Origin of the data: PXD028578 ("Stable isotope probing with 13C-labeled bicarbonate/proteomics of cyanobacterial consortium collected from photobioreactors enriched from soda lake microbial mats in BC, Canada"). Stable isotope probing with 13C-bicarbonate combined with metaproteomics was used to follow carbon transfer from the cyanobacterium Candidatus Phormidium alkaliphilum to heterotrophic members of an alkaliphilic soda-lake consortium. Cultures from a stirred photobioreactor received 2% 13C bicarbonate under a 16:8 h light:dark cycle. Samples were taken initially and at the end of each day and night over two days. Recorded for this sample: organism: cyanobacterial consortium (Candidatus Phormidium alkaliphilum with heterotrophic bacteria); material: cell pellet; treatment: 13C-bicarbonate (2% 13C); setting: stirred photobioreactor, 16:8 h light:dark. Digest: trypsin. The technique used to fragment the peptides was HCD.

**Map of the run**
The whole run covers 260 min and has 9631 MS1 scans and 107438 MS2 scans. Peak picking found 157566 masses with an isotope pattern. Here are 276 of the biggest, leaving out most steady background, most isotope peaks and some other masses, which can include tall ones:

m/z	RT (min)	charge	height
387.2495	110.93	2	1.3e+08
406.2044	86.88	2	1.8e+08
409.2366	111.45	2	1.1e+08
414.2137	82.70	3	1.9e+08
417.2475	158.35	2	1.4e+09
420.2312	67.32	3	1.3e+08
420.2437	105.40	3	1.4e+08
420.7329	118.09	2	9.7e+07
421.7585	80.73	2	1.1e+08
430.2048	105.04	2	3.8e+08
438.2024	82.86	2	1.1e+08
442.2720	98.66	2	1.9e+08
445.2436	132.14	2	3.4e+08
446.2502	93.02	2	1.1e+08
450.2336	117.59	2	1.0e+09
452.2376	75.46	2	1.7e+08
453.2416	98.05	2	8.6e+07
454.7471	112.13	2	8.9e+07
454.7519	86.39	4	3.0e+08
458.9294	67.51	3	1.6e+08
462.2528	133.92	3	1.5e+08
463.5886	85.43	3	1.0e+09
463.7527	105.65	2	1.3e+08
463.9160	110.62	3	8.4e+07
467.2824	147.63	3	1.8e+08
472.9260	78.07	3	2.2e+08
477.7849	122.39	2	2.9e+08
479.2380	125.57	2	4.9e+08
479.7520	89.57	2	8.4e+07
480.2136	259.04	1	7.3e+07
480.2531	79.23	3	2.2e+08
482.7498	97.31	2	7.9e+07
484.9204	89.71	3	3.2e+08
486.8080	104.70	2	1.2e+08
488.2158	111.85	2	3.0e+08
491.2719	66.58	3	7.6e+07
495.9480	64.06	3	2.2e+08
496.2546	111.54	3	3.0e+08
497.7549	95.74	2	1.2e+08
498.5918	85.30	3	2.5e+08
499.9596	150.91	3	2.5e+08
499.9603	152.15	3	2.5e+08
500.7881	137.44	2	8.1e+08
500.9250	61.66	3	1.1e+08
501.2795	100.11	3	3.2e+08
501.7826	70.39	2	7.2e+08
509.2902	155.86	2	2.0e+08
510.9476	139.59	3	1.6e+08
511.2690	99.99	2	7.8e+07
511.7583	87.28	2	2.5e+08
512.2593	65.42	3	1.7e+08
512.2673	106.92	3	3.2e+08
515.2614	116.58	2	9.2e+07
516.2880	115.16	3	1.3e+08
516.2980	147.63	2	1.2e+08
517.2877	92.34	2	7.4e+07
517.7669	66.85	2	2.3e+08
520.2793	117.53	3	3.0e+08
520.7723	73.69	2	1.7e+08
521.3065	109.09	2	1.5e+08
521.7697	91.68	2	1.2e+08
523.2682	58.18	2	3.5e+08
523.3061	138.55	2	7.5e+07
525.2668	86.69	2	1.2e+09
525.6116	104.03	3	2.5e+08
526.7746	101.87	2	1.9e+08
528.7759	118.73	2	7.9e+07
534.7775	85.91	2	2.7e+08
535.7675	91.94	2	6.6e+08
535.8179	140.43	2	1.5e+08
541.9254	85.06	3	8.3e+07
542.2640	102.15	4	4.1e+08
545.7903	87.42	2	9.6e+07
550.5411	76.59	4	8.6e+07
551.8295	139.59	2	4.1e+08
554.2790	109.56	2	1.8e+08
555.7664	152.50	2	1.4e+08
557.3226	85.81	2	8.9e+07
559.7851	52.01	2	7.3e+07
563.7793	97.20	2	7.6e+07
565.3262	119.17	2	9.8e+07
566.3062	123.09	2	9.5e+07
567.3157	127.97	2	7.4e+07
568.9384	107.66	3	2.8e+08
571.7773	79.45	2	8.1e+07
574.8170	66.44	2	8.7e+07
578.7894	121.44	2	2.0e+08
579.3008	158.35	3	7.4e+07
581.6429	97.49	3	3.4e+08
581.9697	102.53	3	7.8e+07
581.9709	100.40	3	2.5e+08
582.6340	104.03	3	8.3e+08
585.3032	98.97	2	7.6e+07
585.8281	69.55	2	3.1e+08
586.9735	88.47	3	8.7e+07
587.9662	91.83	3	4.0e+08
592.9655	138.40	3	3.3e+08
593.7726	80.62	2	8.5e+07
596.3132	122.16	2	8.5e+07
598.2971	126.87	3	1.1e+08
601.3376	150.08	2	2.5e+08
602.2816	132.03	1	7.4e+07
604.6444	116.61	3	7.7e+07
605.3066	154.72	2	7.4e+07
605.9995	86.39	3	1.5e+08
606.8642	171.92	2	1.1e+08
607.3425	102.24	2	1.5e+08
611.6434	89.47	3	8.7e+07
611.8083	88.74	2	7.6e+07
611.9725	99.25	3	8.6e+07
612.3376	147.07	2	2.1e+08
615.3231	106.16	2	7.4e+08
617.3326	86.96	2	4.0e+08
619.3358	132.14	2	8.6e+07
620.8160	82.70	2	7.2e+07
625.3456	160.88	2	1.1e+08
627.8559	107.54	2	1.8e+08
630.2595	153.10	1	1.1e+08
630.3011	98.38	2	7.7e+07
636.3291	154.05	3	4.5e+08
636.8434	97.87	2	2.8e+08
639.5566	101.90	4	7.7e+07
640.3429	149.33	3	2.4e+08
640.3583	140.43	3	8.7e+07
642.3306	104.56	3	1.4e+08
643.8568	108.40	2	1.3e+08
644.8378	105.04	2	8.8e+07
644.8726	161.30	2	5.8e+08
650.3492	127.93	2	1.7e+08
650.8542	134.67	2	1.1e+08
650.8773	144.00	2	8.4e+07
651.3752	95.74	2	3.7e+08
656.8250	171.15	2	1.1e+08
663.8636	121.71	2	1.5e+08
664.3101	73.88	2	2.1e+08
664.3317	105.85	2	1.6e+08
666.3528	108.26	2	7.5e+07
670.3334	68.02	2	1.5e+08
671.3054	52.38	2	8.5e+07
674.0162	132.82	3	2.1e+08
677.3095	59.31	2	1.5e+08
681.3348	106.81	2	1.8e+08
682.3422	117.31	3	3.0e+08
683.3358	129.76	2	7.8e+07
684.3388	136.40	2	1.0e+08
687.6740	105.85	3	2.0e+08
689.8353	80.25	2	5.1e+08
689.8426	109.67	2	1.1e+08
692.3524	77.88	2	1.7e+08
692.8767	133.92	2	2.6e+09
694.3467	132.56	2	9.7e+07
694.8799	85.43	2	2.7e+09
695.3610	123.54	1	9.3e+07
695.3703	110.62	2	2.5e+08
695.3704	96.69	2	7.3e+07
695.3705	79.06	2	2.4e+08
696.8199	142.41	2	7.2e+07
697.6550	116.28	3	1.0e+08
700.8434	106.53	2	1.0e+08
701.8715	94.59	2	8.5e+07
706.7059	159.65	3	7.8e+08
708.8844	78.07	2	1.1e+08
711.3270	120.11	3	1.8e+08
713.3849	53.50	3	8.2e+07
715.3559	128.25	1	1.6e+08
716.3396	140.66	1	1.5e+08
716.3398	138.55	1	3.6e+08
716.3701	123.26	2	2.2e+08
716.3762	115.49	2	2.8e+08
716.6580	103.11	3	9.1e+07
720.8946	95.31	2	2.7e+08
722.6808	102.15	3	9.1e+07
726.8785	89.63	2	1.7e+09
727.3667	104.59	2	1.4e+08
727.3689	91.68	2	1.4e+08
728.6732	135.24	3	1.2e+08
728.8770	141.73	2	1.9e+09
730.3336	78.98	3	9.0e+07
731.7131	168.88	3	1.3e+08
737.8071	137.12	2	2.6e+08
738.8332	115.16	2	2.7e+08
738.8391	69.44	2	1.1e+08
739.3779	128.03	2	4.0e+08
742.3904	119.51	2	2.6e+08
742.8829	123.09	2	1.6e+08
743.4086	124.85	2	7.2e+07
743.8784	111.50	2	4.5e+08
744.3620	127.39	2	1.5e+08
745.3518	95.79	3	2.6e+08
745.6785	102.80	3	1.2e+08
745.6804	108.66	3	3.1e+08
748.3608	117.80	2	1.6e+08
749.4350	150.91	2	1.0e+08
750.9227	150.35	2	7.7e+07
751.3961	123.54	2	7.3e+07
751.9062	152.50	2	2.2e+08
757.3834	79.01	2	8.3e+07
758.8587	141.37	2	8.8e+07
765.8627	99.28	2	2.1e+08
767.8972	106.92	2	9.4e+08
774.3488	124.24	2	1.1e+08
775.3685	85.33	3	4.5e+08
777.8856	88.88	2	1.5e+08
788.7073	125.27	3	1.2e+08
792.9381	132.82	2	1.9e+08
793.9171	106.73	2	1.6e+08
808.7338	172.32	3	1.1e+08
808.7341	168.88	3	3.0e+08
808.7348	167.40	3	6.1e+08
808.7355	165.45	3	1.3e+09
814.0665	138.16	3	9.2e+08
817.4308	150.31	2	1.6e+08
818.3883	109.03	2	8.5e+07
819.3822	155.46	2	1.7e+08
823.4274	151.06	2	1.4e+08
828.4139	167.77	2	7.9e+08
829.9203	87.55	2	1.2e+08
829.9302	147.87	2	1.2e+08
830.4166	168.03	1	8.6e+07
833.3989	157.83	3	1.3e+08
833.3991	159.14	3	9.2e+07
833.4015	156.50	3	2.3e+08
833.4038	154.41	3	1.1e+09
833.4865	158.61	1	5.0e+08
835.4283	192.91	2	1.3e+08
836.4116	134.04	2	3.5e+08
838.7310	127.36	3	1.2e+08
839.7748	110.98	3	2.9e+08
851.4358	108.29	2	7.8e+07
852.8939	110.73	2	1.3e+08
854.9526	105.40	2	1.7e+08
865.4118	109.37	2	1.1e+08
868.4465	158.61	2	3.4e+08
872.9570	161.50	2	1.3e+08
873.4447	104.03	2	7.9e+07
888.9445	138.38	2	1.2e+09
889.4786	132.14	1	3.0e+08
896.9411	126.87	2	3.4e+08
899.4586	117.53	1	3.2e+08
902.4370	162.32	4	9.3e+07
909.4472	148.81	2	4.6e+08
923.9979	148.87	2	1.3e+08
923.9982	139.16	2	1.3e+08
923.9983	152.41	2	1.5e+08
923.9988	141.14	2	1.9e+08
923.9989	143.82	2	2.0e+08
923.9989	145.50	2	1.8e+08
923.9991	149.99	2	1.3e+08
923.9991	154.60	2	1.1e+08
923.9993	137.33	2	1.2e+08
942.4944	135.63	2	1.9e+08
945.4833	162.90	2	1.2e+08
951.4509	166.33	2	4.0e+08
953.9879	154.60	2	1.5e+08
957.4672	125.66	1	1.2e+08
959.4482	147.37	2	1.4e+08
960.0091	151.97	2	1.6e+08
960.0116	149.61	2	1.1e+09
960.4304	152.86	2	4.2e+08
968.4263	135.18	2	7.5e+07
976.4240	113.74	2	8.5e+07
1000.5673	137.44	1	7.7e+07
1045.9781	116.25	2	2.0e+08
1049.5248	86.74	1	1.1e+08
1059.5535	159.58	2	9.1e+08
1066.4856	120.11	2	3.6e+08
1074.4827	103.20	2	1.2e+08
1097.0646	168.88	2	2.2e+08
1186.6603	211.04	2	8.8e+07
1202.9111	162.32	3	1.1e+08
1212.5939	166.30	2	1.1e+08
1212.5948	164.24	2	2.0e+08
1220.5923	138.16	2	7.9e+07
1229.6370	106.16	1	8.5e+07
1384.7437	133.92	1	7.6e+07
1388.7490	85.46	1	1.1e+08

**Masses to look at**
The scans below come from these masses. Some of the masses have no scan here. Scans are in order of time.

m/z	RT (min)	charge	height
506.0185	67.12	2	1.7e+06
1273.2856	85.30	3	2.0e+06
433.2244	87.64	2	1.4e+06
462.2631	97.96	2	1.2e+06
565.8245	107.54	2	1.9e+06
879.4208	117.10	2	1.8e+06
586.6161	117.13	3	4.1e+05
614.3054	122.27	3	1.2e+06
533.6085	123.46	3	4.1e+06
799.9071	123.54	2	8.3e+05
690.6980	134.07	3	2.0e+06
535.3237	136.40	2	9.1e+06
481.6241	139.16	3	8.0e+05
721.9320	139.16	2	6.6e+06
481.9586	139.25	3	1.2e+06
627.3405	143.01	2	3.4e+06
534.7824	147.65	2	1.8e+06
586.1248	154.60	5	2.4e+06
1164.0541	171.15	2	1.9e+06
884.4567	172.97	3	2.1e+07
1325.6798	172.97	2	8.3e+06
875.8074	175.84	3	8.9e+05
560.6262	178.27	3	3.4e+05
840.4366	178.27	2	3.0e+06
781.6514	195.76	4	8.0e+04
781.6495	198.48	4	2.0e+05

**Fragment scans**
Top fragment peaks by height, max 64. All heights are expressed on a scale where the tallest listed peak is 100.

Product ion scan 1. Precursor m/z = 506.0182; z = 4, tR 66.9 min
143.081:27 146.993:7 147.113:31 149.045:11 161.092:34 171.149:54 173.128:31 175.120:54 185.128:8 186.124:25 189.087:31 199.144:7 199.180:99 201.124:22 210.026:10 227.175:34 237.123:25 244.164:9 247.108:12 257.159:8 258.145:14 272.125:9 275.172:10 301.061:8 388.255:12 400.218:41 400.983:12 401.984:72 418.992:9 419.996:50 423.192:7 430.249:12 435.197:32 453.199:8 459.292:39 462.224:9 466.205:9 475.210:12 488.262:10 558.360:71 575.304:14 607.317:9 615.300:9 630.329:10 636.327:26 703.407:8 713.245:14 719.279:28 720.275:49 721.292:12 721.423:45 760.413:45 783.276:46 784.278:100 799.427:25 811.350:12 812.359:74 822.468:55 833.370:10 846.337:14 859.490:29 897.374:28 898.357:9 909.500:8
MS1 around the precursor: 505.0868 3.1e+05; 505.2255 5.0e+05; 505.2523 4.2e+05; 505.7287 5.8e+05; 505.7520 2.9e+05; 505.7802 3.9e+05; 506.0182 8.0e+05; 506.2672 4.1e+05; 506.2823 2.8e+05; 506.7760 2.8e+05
Rank 1: LSGGDHLHSGTVVGKLEGEK isolated at M+1 - probable, 90%
Fragment matches: 147.113 y1, 173.128 a2, 201.124 b2, 258.145 b3, 430.249 y8(2+), 462.224 y4, 575.304 y5, 607.317 y18(3+), 636.327 y19(3+), 703.407 y6, 760.413 y7, 859.490 y8

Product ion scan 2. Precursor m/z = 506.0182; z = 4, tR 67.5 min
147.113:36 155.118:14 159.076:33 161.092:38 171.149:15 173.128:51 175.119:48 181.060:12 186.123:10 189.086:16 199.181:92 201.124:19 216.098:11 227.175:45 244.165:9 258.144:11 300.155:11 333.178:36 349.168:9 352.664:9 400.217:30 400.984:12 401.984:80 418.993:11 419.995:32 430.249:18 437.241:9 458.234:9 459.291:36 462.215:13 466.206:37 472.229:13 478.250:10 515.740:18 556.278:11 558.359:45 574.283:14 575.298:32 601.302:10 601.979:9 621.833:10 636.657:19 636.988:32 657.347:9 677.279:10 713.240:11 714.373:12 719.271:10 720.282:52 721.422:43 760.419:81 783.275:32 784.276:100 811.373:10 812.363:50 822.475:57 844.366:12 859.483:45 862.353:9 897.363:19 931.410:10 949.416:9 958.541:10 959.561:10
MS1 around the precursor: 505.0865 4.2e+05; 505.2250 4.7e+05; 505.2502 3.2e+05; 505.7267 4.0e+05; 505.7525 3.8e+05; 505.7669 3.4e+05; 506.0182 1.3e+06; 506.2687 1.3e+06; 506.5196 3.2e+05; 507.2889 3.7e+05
Rank 1: LSGGDHLHSGTVVGKLEGEK isolated at M+1 - probable, 90%
Fragment matches: 147.113 y1, 173.128 a2, 201.124 b2, 258.144 b3, 300.155 internal LEG, 333.178 y3, 430.249 y8(2+), 462.215 y4, 472.229 b10-18(2+), 575.298 y5, 714.373 b15-18(2+), 760.419 y7, 859.483 y8, 958.541 y9

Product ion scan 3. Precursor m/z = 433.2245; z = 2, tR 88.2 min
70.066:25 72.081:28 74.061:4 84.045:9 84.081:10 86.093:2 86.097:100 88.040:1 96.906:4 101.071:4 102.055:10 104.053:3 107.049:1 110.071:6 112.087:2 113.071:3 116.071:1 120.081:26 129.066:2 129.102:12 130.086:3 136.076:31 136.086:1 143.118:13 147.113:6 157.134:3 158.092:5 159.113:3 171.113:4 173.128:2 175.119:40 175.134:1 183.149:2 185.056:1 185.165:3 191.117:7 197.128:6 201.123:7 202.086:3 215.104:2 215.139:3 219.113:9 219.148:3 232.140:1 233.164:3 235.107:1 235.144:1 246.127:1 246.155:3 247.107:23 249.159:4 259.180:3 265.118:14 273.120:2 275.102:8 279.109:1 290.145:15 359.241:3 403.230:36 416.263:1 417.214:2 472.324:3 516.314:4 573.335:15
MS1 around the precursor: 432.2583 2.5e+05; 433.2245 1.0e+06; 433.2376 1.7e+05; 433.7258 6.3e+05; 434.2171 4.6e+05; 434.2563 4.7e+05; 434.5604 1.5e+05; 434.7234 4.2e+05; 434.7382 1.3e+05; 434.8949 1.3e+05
Rank 1: EYGLIDR - uncertain, 60% or EYGIIDR - outside chance, 25%
The sequence fits with Ile and with Leu.
Fragment matches under the best match: 84.045 immonium E-18, 86.097 immonium L/I, 88.040 immonium D, 102.055 a1, 112.087 immonium R-17, 136.076 immonium Y, 143.118 internal GL-28, 158.092 y1-17, 171.113 internal GL, 175.119 y1, 265.118 a2, 273.120 y2-17, 275.102 b2-18, 290.145 y2, 403.230 y3, 516.314 y4, 573.335 y5

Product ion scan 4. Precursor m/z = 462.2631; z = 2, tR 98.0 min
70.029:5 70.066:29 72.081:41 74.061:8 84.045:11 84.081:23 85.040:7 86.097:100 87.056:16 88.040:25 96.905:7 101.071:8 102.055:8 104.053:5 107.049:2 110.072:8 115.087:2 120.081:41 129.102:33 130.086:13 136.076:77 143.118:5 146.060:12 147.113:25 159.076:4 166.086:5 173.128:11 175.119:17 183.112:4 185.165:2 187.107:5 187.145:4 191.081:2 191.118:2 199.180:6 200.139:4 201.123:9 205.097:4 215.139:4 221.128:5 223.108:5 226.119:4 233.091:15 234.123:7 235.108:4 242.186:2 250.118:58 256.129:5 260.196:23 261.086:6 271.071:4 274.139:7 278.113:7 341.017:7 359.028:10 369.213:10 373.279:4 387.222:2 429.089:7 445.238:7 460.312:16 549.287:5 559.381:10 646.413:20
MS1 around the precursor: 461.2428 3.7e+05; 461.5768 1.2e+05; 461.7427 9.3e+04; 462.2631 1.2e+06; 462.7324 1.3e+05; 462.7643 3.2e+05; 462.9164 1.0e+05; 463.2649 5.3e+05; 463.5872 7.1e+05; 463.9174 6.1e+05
Rank 1: NYSVSILK - secure, 99%
Fragment matches: 72.081 immonium V, 84.081 immonium K-17, 86.097 immonium L/I, 87.056 a1, 129.102 y1-18, 130.086 y1-17, 136.076 immonium Y, 147.113 y1, 173.128 internal SI-28, 183.112 internal SI-18, 187.107 internal SV, 201.123 internal SI, 242.186 y2-18, 250.118 a2, 256.129 internal SVS-18, 260.196 y2, 261.086 b2-17, 274.139 internal SVS, 278.113 b2, 373.279 y3, 387.222 internal SVSI, 460.312 y4, 559.381 y5, 646.413 y6

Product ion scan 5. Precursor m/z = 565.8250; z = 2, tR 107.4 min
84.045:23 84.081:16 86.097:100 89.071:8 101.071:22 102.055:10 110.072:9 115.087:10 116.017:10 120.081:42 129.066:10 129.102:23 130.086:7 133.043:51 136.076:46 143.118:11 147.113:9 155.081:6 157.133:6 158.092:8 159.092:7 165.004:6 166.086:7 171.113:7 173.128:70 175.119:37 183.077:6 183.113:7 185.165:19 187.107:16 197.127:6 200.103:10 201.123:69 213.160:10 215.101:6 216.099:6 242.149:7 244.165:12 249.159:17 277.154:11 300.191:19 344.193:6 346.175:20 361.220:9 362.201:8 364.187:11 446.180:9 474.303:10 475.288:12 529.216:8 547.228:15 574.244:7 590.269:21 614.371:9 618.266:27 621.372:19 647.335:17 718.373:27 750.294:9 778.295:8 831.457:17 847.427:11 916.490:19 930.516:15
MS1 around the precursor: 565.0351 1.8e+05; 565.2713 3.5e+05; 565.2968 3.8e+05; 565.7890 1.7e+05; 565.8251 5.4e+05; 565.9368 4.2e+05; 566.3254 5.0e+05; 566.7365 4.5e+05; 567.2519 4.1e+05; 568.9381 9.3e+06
Rank 1: SIVLAGDIGGTK - secure, 99%
Fragment matches: 84.081 immonium K-17, 86.097 immonium L/I, 129.102 y1-18, 130.086 y1-17, 147.113 y1, 173.128 a2, 183.113 b2-18, 201.123 b2, 216.099 internal GGT, 242.149 internal LAG, 300.191 b3, 344.193 y4-18, 362.201 y4, 475.288 y5, 647.335 y7, 718.373 y8, 831.457 y9, 930.516 y10

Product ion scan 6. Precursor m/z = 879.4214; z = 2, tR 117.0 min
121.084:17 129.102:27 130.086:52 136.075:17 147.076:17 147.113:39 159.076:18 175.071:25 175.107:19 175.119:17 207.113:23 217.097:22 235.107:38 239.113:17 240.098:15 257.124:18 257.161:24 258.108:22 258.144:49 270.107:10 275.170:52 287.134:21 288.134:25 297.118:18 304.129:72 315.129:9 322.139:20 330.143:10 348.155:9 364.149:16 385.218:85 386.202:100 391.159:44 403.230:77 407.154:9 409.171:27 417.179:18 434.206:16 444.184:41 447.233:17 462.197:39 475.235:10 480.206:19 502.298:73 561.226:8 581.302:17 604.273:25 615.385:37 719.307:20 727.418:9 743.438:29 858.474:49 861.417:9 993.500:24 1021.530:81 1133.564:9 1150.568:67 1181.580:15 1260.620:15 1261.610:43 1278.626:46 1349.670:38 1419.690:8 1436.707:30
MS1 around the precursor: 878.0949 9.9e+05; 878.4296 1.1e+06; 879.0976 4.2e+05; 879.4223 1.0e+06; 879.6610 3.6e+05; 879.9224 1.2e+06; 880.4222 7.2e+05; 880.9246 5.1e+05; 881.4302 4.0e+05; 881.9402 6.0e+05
Rank 1: SSFSAQEYDQLVQQK - secure, 99%
Fragment matches: 129.102 y1-18, 130.086 y1-17, 136.075 immonium Y, 147.076 a2, 147.113 y1, 159.076 internal SA, 175.071 b2, 207.113 internal SF-28, 217.097 internal SF-18, 235.107 internal SF, 240.098 internal QE-18, 257.124 internal QQ, 257.161 y2-18, 258.108 internal QE, 258.144 y2-17, 275.170 y2, 287.134 internal SAQ, 304.129 b3-18, 322.139 b3, 385.218 y3-18, 386.202 y3-17, 391.159 b4-18, 403.230 y3, 407.154 internal YDQ, 409.171 b4, 434.206 internal FSAQ, 462.197 b5-18, 480.206 b5, 502.298 y4, 615.385 y5, 719.307 b7-18, 743.438 y6, 858.474 y7, 1021.530 y8, 1150.568 y9, 1260.620 y10-18, 1261.610 y10-17, 1278.626 y10, 1349.670 y11, 1419.690 y12-17, 1436.707 y12

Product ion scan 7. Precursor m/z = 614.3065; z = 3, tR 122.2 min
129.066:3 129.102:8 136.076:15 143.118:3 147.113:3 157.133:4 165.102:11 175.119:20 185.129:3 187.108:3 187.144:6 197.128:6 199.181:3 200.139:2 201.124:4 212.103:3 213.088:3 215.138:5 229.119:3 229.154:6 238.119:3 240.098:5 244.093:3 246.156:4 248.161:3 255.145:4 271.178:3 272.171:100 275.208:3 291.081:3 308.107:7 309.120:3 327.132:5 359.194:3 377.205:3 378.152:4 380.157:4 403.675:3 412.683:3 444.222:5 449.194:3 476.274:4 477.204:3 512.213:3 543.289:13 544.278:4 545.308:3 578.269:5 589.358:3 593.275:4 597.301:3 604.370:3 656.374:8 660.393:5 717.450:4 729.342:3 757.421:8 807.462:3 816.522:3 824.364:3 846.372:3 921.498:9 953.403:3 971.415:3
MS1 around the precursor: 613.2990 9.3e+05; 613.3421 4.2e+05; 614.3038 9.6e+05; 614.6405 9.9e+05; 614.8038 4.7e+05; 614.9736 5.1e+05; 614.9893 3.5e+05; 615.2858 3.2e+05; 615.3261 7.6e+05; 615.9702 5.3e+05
Rank 1: QQTGDGPGTELTLVGDPR - probable, 90%
Fragment matches: 175.119 y1, 187.144 internal LT-28, 197.128 internal LT-18, 212.103 internal GPG, 213.088 internal DP, 215.138 internal LT, 240.098 b2-17, 255.145 y2-17, 272.171 y2, 327.132 internal GDGP, 444.222 y4, 512.213 b5-18, 543.289 y5, 656.374 y6, 757.421 y7, 953.403 b10-18, 971.415 b10
Probable second peptide in the scan: FC[Carbamidomethyl]NFALVETK (2+, m/z 614.80): 147.113 y1, 248.161 y2, 308.107 b2, 377.205 y3, 476.274 y4, 589.358 y5, 660.393 y6, 807.462 y7

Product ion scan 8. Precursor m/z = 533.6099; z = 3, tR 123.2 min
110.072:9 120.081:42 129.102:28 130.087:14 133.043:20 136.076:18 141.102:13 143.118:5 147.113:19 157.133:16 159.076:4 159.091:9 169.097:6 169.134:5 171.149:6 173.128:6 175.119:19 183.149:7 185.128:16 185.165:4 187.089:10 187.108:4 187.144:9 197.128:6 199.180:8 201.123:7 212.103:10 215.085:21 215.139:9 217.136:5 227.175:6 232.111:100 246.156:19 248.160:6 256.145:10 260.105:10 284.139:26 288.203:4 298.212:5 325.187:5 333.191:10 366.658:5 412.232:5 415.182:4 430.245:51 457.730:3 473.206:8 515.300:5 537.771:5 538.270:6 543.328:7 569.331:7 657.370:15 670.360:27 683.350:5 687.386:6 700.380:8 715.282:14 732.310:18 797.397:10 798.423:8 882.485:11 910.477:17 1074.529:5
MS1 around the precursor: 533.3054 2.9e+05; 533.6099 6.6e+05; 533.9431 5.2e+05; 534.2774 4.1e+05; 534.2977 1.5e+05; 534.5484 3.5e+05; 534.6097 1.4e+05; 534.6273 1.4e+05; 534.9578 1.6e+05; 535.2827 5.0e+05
Rank 1: C[Carbamidomethyl]VSDRNPLNLPWK - secure, 99%
Fragment matches: 129.102 y1-18, 130.087 y1-17, 133.043 a1, 147.113 y1, 159.091 immonium W, 169.097 internal VS-18, 187.108 internal VS, 212.103 internal NP, 232.111 a2, 256.145 internal PW-28, 260.105 b2, 284.139 internal PW, 325.187 internal NPL, 333.191 y2, 366.658 b6(2+), 412.232 y3-18, 415.182 b7(2+), 430.245 y3, 473.206 internal SDRN, 543.328 y4, 569.331 y9(2+), 657.370 y5, 670.360 y11(2+), 715.282 b6-17, 732.310 b6

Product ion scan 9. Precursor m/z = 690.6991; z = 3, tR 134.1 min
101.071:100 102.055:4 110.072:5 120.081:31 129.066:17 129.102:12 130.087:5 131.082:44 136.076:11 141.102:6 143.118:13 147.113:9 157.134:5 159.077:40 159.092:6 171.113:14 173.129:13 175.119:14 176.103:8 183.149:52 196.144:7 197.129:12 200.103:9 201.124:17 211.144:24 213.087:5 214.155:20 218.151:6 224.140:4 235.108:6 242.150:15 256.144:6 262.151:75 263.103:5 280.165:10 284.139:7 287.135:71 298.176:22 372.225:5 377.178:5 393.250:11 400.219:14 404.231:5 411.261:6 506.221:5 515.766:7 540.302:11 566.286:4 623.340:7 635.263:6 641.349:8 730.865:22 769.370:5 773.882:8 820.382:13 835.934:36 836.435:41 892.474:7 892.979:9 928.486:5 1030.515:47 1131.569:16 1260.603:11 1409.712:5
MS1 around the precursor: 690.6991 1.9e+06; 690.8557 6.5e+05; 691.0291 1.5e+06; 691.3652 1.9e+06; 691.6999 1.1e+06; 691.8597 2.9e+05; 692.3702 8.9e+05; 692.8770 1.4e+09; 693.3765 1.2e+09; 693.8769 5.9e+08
Rank 1: SAQLPISLETPIGKEEDSR - probable, 90%
Fragment matches: 101.071 immonium Q, 102.055 immonium E, 131.082 a2, 143.118 internal IG-28, 159.077 b2, 171.113 internal IG, 173.129 internal IS-28, 175.119 y1, 183.149 internal LP-28, 200.103 internal AQ, 201.124 internal IS, 211.144 internal LP, 214.155 internal QL-28, 242.150 internal QL, 262.151 y2, 280.165 internal PIS-18, 287.135 b3, 298.176 internal PIS, 372.225 a4, 377.178 y3, 400.219 b4, 411.261 internal LPIS, 506.221 y4, 515.766 y9(2+), 540.302 internal PISLE, 566.286 y10(2+), 635.263 y5, 641.349 internal PISLET, 730.865 y13(2+), 820.382 y7, 835.934 y15(2+), 836.435 y15(2+) isotope, 892.474 y16(2+), 892.979 y16(2+) isotope, 1030.515 y9, 1131.569 y10, 1260.603 y11

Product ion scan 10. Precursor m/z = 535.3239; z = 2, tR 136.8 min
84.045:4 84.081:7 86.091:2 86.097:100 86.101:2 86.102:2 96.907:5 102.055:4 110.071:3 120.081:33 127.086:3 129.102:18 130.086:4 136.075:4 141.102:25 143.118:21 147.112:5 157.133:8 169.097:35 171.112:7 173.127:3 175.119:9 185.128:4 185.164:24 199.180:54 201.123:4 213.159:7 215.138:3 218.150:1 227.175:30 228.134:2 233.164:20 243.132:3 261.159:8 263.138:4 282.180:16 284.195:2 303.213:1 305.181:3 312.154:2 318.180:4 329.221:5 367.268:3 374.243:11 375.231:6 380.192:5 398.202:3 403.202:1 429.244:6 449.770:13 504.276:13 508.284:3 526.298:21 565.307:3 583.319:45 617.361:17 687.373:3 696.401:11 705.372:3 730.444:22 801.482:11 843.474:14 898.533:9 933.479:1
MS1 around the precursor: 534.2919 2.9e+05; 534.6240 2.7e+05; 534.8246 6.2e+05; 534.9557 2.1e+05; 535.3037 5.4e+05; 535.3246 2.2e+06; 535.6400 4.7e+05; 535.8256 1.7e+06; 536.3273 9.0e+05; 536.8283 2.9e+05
Rank 1: LIFLGPPGAGK - secure, 98%
Fragment matches: 84.081 immonium K-17, 86.097 immonium L/I, 120.081 immonium F, 129.102 y1-18, 130.086 y1-17, 143.118 internal LG-28, 147.112 y1, 171.112 internal LG, 199.180 a2, 227.175 b2, 233.164 internal IF-28, 261.159 internal IF, 318.180 internal FLG, 374.243 b3, 380.192 internal PPGAG, 429.244 y5, 526.298 y6, 583.319 y7, 696.401 y8, 843.474 y9

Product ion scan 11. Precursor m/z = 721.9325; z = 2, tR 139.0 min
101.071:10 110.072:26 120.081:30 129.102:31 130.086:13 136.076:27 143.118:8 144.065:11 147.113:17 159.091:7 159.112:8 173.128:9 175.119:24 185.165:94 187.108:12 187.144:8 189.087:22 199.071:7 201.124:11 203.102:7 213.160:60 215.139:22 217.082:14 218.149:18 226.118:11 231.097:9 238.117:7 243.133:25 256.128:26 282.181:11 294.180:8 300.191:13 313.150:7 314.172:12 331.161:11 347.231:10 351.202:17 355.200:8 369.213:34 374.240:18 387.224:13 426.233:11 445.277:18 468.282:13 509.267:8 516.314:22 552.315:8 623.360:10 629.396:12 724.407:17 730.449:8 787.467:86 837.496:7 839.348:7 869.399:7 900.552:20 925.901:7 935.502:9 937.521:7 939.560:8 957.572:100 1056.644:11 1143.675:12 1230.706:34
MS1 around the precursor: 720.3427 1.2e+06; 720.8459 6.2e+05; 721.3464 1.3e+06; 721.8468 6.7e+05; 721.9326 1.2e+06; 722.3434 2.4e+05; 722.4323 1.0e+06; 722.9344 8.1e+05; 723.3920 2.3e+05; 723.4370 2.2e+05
Rank 1: LVSSVGIGTIAAGVAK - secure, 99%
Fragment matches: 129.102 y1-18, 130.086 y1-17, 147.113 y1, 159.112 internal VS-28, 185.165 a2, 187.108 internal VS, 187.144 internal TI-28, 201.124 y2-17, 213.160 b2, 215.139 internal TI, 218.149 y2, 282.181 b3-18, 300.191 b3, 331.161 internal SSVG, 369.213 b4-18, 374.240 y4, 387.224 b4, 445.277 y5, 468.282 b5-18, 516.314 y6, 629.396 y7, 730.449 y8, 787.467 y9, 900.552 y10, 939.560 y11-18, 957.572 y11, 1056.644 y12, 1143.675 y13, 1230.706 y14

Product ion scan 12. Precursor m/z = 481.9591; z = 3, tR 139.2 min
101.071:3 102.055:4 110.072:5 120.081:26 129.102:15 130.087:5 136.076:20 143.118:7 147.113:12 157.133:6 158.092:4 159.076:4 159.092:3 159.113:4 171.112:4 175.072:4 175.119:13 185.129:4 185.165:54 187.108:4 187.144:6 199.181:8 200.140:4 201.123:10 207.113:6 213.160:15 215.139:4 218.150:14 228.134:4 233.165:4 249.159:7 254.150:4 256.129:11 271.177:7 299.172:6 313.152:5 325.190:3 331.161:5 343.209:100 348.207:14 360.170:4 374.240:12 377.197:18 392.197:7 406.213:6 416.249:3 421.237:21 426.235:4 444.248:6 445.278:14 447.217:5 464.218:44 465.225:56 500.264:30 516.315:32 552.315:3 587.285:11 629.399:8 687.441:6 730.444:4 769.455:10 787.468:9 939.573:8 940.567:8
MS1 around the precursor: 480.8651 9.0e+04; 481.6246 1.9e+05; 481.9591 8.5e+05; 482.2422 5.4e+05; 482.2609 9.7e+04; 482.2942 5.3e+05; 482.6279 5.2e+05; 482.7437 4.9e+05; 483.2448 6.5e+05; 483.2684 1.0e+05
Rank 1: LVSSVGIGTIAAGVAK isolated at M+1 - secure, 98%
Fragment matches: 129.102 y1-18, 130.087 y1-17, 147.113 y1, 159.113 y3(2+), 185.165 a2, 200.140 y2-18, 201.123 y2-17, 213.160 b2, 218.150 y2, 228.134 internal GIG, 299.172 internal AAGV, 331.161 internal SSVG, 374.240 y4, 445.278 y5, 516.315 y6, 629.399 y7, 730.444 y8, 769.455 y9-18, 787.468 y9

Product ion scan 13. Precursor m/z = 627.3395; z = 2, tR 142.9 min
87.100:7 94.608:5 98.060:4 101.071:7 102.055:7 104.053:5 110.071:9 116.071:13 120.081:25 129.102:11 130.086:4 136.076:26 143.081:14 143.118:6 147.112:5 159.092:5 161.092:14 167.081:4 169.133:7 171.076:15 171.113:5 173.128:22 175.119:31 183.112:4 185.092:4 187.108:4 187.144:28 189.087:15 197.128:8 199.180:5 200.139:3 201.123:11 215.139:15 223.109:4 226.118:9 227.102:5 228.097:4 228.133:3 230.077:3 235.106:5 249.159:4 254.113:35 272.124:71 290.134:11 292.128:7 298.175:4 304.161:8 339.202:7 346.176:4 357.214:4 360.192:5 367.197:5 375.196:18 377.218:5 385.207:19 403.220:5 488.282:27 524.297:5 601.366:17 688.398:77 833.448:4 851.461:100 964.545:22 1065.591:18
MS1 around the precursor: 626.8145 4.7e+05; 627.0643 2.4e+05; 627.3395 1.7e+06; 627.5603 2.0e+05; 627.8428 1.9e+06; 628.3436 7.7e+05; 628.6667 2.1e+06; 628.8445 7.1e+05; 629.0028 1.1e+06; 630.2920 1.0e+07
Rank 1: STTLYSILAER - secure, 99%
Fragment matches: 102.055 immonium E, 136.076 immonium Y, 161.092 a2, 171.076 b2-18, 173.128 internal SI-28, 175.119 y1, 183.112 internal SI-18, 187.144 internal TL-28, 189.087 b2, 197.128 internal TL-18, 201.123 internal SI, 215.139 internal TL, 272.124 b3-18, 290.134 b3, 304.161 y2, 375.196 y3, 385.207 b4-18, 403.220 b4, 488.282 y4, 524.297 y9-18(2+), 601.366 y5, 688.398 y6, 833.448 y7-18, 851.461 y7, 964.545 y8, 1065.591 y9

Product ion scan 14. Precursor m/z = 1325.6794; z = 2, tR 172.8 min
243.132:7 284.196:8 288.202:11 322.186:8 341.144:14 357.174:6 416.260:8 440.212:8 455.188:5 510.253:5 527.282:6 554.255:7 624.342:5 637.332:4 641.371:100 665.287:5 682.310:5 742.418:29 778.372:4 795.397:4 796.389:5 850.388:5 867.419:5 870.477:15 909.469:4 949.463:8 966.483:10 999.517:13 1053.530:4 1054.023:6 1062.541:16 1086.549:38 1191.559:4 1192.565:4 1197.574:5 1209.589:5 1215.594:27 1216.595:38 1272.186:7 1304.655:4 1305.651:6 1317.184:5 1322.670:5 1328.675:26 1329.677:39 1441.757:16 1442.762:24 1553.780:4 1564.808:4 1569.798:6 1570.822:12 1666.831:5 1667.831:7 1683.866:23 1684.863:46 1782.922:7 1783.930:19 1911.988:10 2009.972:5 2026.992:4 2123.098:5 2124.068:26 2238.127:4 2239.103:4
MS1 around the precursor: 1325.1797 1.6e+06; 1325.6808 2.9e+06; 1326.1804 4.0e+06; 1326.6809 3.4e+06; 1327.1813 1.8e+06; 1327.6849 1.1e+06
Rank 1: GLLDNPEQVDQLLQSEQTPEQLR - probable, 90%
Fragment matches: 284.196 b3, 288.202 y2, 341.144 internal NPE, 357.174 internal EQV, 416.260 y3, 440.212 internal LDNP, 624.342 y5-18, 850.388 b8-17, 867.419 b8, 949.463 b9-17, 966.483 b9, 1191.559 b11-18, 1192.565 b11-17, 1197.574 y10-18, 1209.589 b11, 1215.594 y10, 1216.595 y10 isotope, 1304.655 b12-18, 1305.651 b12-18 isotope, 1322.670 b12, 1328.675 y11, 1329.677 y11 isotope, 1441.757 y12, 1442.762 y12 isotope, 1569.798 y13, 1666.831 y14-18, 1667.831 y14-17, 1684.863 y14, 1783.930 y15, 1911.988 y16

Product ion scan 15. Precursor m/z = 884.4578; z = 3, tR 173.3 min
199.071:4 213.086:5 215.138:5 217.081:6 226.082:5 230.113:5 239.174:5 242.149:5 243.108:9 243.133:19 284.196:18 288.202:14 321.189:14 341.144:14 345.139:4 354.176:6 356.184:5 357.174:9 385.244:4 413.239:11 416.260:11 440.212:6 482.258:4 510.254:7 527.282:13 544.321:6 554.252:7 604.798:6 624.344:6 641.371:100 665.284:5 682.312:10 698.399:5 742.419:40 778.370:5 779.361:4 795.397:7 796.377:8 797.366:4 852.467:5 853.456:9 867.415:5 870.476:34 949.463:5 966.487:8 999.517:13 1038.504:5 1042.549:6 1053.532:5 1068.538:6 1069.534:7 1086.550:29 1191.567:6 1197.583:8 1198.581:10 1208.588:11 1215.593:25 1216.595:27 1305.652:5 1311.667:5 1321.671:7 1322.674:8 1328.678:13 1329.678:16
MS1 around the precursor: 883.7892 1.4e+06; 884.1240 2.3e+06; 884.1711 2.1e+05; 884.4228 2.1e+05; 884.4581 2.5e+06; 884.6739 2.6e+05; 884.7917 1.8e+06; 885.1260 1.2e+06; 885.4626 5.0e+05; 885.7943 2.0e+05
Rank 1: GLLDNPEQVDQLLQSEQTPEQLR isolated at M+1 - probable, 90%
Fragment matches: 284.196 b3, 288.202 y2, 341.144 internal NPE, 345.139 internal QSE, 357.174 internal EQV, 416.260 y3, 440.212 internal LDNP, 624.344 y5-18, 853.456 y7-18, 867.415 b8, 949.463 b9-17, 966.487 b9, 1069.534 y18(2+), 1191.567 b11-18, 1197.583 y10-18, 1198.581 y10-18 isotope, 1215.593 y10, 1216.595 y10 isotope, 1328.678 y11, 1329.678 y11 isotope

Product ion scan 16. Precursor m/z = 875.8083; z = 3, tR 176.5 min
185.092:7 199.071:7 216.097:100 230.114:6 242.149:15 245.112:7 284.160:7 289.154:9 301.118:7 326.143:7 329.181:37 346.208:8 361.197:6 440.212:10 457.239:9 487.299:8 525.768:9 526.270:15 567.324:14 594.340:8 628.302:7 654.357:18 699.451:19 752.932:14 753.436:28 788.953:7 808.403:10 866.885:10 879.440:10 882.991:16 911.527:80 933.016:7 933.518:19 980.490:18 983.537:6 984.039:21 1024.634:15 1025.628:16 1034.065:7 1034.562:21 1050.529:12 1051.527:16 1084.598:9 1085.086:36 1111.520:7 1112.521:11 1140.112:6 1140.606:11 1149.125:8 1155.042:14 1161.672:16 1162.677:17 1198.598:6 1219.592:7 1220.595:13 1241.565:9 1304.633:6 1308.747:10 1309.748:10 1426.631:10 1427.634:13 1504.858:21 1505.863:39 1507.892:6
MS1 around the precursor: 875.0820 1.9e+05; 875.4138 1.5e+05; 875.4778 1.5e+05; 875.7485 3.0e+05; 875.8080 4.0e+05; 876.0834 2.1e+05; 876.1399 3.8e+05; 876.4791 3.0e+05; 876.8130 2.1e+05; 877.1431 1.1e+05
Rank 1: TNLQTTTTSTAPVFHLPDLVAIQR isolated at M+1 - secure, 99%
Fragment matches: 199.071 b2-17, 216.097 b2, 329.181 b3, 440.212 b4-17, 457.239 b4, 487.299 y4, 594.340 internal PVFHL, 699.451 y6, 752.932 y13(2+), 753.436 y13(2+) isotope, 911.527 y8, 933.016 y17(2+), 933.518 y17(2+) isotope, 983.537 y18(2+), 984.039 y18(2+) isotope, 1034.065 y19(2+), 1034.562 y19(2+) isotope, 1140.112 y21-17(2+), 1140.606 y21-17(2+) isotope, 1161.672 y10, 1162.677 y10 isotope, 1308.747 y11, 1309.748 y11 isotope, 1504.858 y13, 1505.863 y13 isotope

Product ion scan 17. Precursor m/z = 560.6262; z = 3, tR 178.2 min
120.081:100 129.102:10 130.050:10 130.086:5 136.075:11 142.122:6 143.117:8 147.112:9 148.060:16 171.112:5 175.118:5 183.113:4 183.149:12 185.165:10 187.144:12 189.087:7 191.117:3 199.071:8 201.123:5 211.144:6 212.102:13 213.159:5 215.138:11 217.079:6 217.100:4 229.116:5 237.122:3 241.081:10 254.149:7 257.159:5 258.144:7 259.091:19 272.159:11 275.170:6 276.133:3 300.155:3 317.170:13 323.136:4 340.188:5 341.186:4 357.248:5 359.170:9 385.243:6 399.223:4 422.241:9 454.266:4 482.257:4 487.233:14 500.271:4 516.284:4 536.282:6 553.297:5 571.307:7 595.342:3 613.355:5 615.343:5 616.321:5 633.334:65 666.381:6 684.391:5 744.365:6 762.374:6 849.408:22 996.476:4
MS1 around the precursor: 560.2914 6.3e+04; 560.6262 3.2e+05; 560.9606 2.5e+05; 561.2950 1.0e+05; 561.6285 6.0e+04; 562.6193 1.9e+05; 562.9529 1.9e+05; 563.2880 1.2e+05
Rank 1: LTGLLDAFSEPNFQK - secure, 99%
Fragment matches: 120.081 immonium F, 129.102 y1-18, 130.086 y1-17, 143.117 internal GL-28, 147.112 y1, 171.112 internal GL, 187.144 a2, 189.087 internal SE-28, 199.071 internal SE-18, 201.123 internal LD-28, 212.102 internal PN, 215.138 b2, 217.079 internal SE, 229.116 internal LD, 254.149 b3-18, 257.159 y2-18, 258.144 y2-17, 272.159 b3, 275.170 y2, 276.133 internal FQ, 300.155 internal LDA, 317.170 y5(2+), 357.248 a4, 359.170 internal PNF, 385.243 b4, 399.223 internal GLLD, 422.241 y3, 536.282 y4, 595.342 b6-18, 613.355 b6, 633.334 y5, 666.381 b7-18, 684.391 b7, 744.365 y6-18, 762.374 y6, 849.408 y7, 996.476 y8

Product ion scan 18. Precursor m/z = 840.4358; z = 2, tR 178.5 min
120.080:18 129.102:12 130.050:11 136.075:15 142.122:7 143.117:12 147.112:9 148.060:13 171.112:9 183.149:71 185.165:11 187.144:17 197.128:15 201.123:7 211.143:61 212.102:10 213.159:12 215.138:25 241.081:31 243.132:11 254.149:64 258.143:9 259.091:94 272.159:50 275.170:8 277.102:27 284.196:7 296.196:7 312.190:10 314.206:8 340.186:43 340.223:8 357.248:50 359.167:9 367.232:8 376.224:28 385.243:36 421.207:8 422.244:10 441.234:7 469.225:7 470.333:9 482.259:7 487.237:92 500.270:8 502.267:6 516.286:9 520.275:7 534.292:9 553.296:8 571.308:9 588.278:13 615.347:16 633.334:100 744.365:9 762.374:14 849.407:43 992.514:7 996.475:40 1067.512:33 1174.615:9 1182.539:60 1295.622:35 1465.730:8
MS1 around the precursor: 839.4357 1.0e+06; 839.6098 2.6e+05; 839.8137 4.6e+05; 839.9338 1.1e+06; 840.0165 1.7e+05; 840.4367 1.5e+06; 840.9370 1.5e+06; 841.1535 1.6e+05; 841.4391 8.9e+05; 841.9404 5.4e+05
Same neutral mass as scan 17, at another charge and at about the same time. Shared peaks include scan 17's b3, b4, y1, y2, y5, y6, y7 and y8.
Rank 1: LTGLLDAFSEPNFQK - secure, 99%
Fragment matches: 120.080 immonium F, 129.102 y1-18, 143.117 internal GL-28, 147.112 y1, 171.112 internal GL, 187.144 a2, 197.128 b2-18, 212.102 internal PN, 215.138 b2, 254.149 b3-18, 258.143 y2-17, 272.159 b3, 275.170 y2, 284.196 internal GLL, 357.248 a4, 359.167 internal PNF, 367.232 b4-18, 385.243 b4, 633.334 y5, 744.365 y6-18, 762.374 y6, 849.407 y7, 996.475 y8, 1067.512 y9, 1182.539 y10, 1295.622 y11, 1465.730 y13

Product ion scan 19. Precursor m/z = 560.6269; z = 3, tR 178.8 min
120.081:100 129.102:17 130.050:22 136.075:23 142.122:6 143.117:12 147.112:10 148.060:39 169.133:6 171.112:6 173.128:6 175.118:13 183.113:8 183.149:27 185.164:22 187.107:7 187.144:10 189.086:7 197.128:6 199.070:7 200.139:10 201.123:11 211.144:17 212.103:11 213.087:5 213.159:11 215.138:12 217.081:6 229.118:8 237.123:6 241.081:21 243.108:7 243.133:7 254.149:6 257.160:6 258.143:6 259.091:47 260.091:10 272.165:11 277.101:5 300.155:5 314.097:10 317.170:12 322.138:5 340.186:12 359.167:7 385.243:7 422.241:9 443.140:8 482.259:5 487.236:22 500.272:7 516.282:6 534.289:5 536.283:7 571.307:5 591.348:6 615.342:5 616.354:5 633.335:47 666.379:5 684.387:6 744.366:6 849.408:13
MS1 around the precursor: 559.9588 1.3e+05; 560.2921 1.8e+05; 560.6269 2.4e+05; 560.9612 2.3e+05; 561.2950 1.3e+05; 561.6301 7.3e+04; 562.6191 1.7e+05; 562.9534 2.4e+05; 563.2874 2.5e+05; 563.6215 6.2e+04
The same neutral mass as scan 18, at another charge and at about the same time. Shared peaks include scan 18's b2, b4, y1, y5 and y7.
Rank 1: LTGLLDAFSEPNFQK - secure, 99%
Fragment matches: 120.081 immonium F, 129.102 y1-18, 147.112 y1, 187.144 a2, 197.128 b2-18, 215.138 b2, 254.149 b3-18, 257.160 y2-18, 258.143 y2-17, 300.155 internal LDA, 317.170 y5(2+), 385.243 b4, 422.241 y3, 536.283 y4, 633.335 y5, 666.379 b7-18, 684.387 b7, 744.366 y6-18, 849.408 y7

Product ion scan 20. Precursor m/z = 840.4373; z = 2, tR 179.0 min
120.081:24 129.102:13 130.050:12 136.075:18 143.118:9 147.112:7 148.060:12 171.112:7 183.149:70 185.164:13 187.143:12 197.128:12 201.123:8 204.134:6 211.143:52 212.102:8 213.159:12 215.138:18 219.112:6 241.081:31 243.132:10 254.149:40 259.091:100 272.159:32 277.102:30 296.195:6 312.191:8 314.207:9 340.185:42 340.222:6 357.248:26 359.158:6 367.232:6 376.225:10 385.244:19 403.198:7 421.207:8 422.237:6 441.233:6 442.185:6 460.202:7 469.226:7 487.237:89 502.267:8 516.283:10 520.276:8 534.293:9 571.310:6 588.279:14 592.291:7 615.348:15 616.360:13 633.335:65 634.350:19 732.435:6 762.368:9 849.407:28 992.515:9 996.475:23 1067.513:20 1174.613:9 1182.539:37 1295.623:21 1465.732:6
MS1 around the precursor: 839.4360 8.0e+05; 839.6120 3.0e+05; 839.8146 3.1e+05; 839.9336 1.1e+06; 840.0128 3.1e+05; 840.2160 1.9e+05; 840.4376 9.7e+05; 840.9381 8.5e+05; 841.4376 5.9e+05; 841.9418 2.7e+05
The same neutral mass as scan 19, at another charge and at about the same time. The peaks in common include scan 19's b2, b4, y1, y3, y5 and y7.
Rank 1: LTGLLDAFSEPNFQK - secure, 99%
Fragment matches: 120.081 immonium F, 129.102 y1-18, 147.112 y1, 187.143 a2, 197.128 b2-18, 215.138 b2, 254.149 b3-18, 272.159 b3, 357.248 a4, 367.232 b4-18, 385.244 b4, 422.237 y3, 633.335 y5, 849.407 y7, 996.475 y8, 1067.513 y9, 1182.539 y10, 1295.623 y11, 1465.732 y13

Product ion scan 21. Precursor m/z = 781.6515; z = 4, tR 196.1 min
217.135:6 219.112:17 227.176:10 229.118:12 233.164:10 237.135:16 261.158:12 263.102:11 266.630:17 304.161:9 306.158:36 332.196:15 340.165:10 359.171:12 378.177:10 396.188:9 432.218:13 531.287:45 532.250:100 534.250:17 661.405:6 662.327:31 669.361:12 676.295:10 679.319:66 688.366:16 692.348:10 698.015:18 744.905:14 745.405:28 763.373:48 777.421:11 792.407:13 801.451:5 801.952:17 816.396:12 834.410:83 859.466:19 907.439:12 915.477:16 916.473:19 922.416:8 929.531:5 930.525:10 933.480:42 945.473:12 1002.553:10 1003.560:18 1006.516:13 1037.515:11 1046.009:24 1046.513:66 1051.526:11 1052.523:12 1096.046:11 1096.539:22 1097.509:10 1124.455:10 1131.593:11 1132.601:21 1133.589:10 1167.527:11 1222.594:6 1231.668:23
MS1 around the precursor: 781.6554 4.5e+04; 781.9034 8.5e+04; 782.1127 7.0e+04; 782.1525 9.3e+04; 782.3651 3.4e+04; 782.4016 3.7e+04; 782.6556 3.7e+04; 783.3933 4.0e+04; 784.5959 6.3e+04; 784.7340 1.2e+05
Rank 1: HVQIALDHHPNIIIDDGSDVVATMVQER isolated at M+1 - secure, 99%
Fragment matches: 237.135 b2, 304.161 y2, 359.171 internal MVQ, 432.218 y3, 531.287 y4, 662.327 y5, 688.366 b12(2+), 744.905 b13(2+), 745.405 b13(2+) isotope, 763.373 y6, 777.421 b7, 801.451 b14(2+), 801.952 b14(2+) isotope, 816.396 y7-18, 834.410 y7, 915.477 y8-18, 916.473 b16(2+), 933.480 y8, 1046.009 b19(2+), 1046.513 b19(2+) isotope, 1096.046 y20-18(2+), 1096.539 y20-17(2+)

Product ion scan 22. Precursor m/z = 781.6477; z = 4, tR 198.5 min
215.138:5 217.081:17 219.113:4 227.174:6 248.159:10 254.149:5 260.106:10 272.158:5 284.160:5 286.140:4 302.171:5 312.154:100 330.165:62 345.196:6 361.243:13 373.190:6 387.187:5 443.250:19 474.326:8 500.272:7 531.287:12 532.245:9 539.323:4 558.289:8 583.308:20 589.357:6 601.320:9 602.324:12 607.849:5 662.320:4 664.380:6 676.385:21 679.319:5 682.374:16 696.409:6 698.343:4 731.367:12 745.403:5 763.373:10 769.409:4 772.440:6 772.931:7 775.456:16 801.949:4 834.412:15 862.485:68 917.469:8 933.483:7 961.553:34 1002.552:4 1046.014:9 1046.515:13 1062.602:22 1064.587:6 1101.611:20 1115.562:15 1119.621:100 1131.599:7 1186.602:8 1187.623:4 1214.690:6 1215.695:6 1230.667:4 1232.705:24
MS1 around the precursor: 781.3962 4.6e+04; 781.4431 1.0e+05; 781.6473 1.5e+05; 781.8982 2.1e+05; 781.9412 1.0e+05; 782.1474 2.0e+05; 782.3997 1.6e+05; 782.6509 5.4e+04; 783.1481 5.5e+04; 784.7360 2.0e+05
Rank 1: HVQIALDHHPNIIIDDGSDVVATMVQER isolated at M+1 - uncertain, 40% or HVQIALDHHPN[Deamidated]IIIDDGSDVVATMVQER - outside chance, 15%
Fragment matches under the best match: 373.190 y6-18(2+), 531.287 y4, 763.373 y6, 834.412 y7, 933.483 y8, 1046.014 b19(2+), 1046.515 b19(2+) isotope

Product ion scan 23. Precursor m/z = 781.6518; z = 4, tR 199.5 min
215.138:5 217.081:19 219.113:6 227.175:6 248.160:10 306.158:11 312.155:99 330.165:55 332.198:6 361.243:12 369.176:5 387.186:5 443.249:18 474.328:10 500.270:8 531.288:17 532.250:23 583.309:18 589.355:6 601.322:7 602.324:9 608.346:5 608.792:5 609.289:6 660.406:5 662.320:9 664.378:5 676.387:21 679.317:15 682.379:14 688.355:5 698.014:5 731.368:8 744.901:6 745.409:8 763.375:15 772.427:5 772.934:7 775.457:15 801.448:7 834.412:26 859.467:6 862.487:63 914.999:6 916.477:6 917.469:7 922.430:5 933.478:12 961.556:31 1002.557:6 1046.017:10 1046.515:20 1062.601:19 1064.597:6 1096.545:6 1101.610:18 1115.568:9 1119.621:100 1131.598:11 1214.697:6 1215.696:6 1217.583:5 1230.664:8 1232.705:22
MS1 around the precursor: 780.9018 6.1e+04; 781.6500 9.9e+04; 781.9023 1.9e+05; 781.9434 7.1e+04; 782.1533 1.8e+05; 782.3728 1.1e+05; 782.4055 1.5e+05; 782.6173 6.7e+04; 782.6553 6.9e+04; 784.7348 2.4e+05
Rank 1: HVQIALDHHPNIIIDDGSDVVATMVQER isolated at M+1 - probable, 90%
Fragment matches: 531.288 y4, 608.792 y11-18(2+), 609.289 y11-17(2+), 662.320 y5, 688.355 b12(2+), 744.901 b13(2+), 745.409 b13(2+) isotope, 763.375 y6, 801.448 b14(2+), 834.412 y7, 916.477 b16(2+), 933.478 y8, 1046.017 b19(2+), 1046.515 b19(2+) isotope, 1096.545 y20-17(2+), 1217.583 y11-17

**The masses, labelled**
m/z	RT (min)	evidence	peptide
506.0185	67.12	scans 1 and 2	LSGGDHLHSGTVVGKLEGEK isolated at M+1
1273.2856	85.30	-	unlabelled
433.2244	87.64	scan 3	EYGLIDR (I or L uncertain)
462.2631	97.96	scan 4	NYSVSILK
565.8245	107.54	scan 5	SIVLAGDIGGTK
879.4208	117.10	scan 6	SSFSAQEYDQLVQQK
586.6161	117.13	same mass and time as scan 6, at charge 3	SSFSAQEYDQLVQQK
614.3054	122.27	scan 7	QQTGDGPGTELTLVGDPR
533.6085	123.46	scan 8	C[Carbamidomethyl]VSDRNPLNLPWK
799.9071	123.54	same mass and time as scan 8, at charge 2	C[Carbamidomethyl]VSDRNPLNLPWK
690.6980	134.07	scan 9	SAQLPISLETPIGKEEDSR
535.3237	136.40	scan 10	LIFLGPPGAGK
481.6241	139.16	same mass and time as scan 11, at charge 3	LVSSVGIGTIAAGVAK
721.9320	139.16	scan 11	LVSSVGIGTIAAGVAK
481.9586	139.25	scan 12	LVSSVGIGTIAAGVAK isolated at M+1
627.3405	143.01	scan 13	STTLYSILAER
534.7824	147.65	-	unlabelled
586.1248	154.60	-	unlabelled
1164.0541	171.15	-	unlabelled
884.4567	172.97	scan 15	GLLDNPEQVDQLLQSEQTPEQLR isolated at M+1
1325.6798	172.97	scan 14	GLLDNPEQVDQLLQSEQTPEQLR
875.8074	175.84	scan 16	TNLQTTTTSTAPVFHLPDLVAIQR isolated at M+1
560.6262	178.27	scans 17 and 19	LTGLLDAFSEPNFQK
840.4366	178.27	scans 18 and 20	LTGLLDAFSEPNFQK
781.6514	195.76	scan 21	HVQIALDHHPNIIIDDGSDVVATMVQER isolated at M+1
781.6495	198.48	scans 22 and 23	HVQIALDHHPNIIIDDGSDVVATMVQER isolated at M+1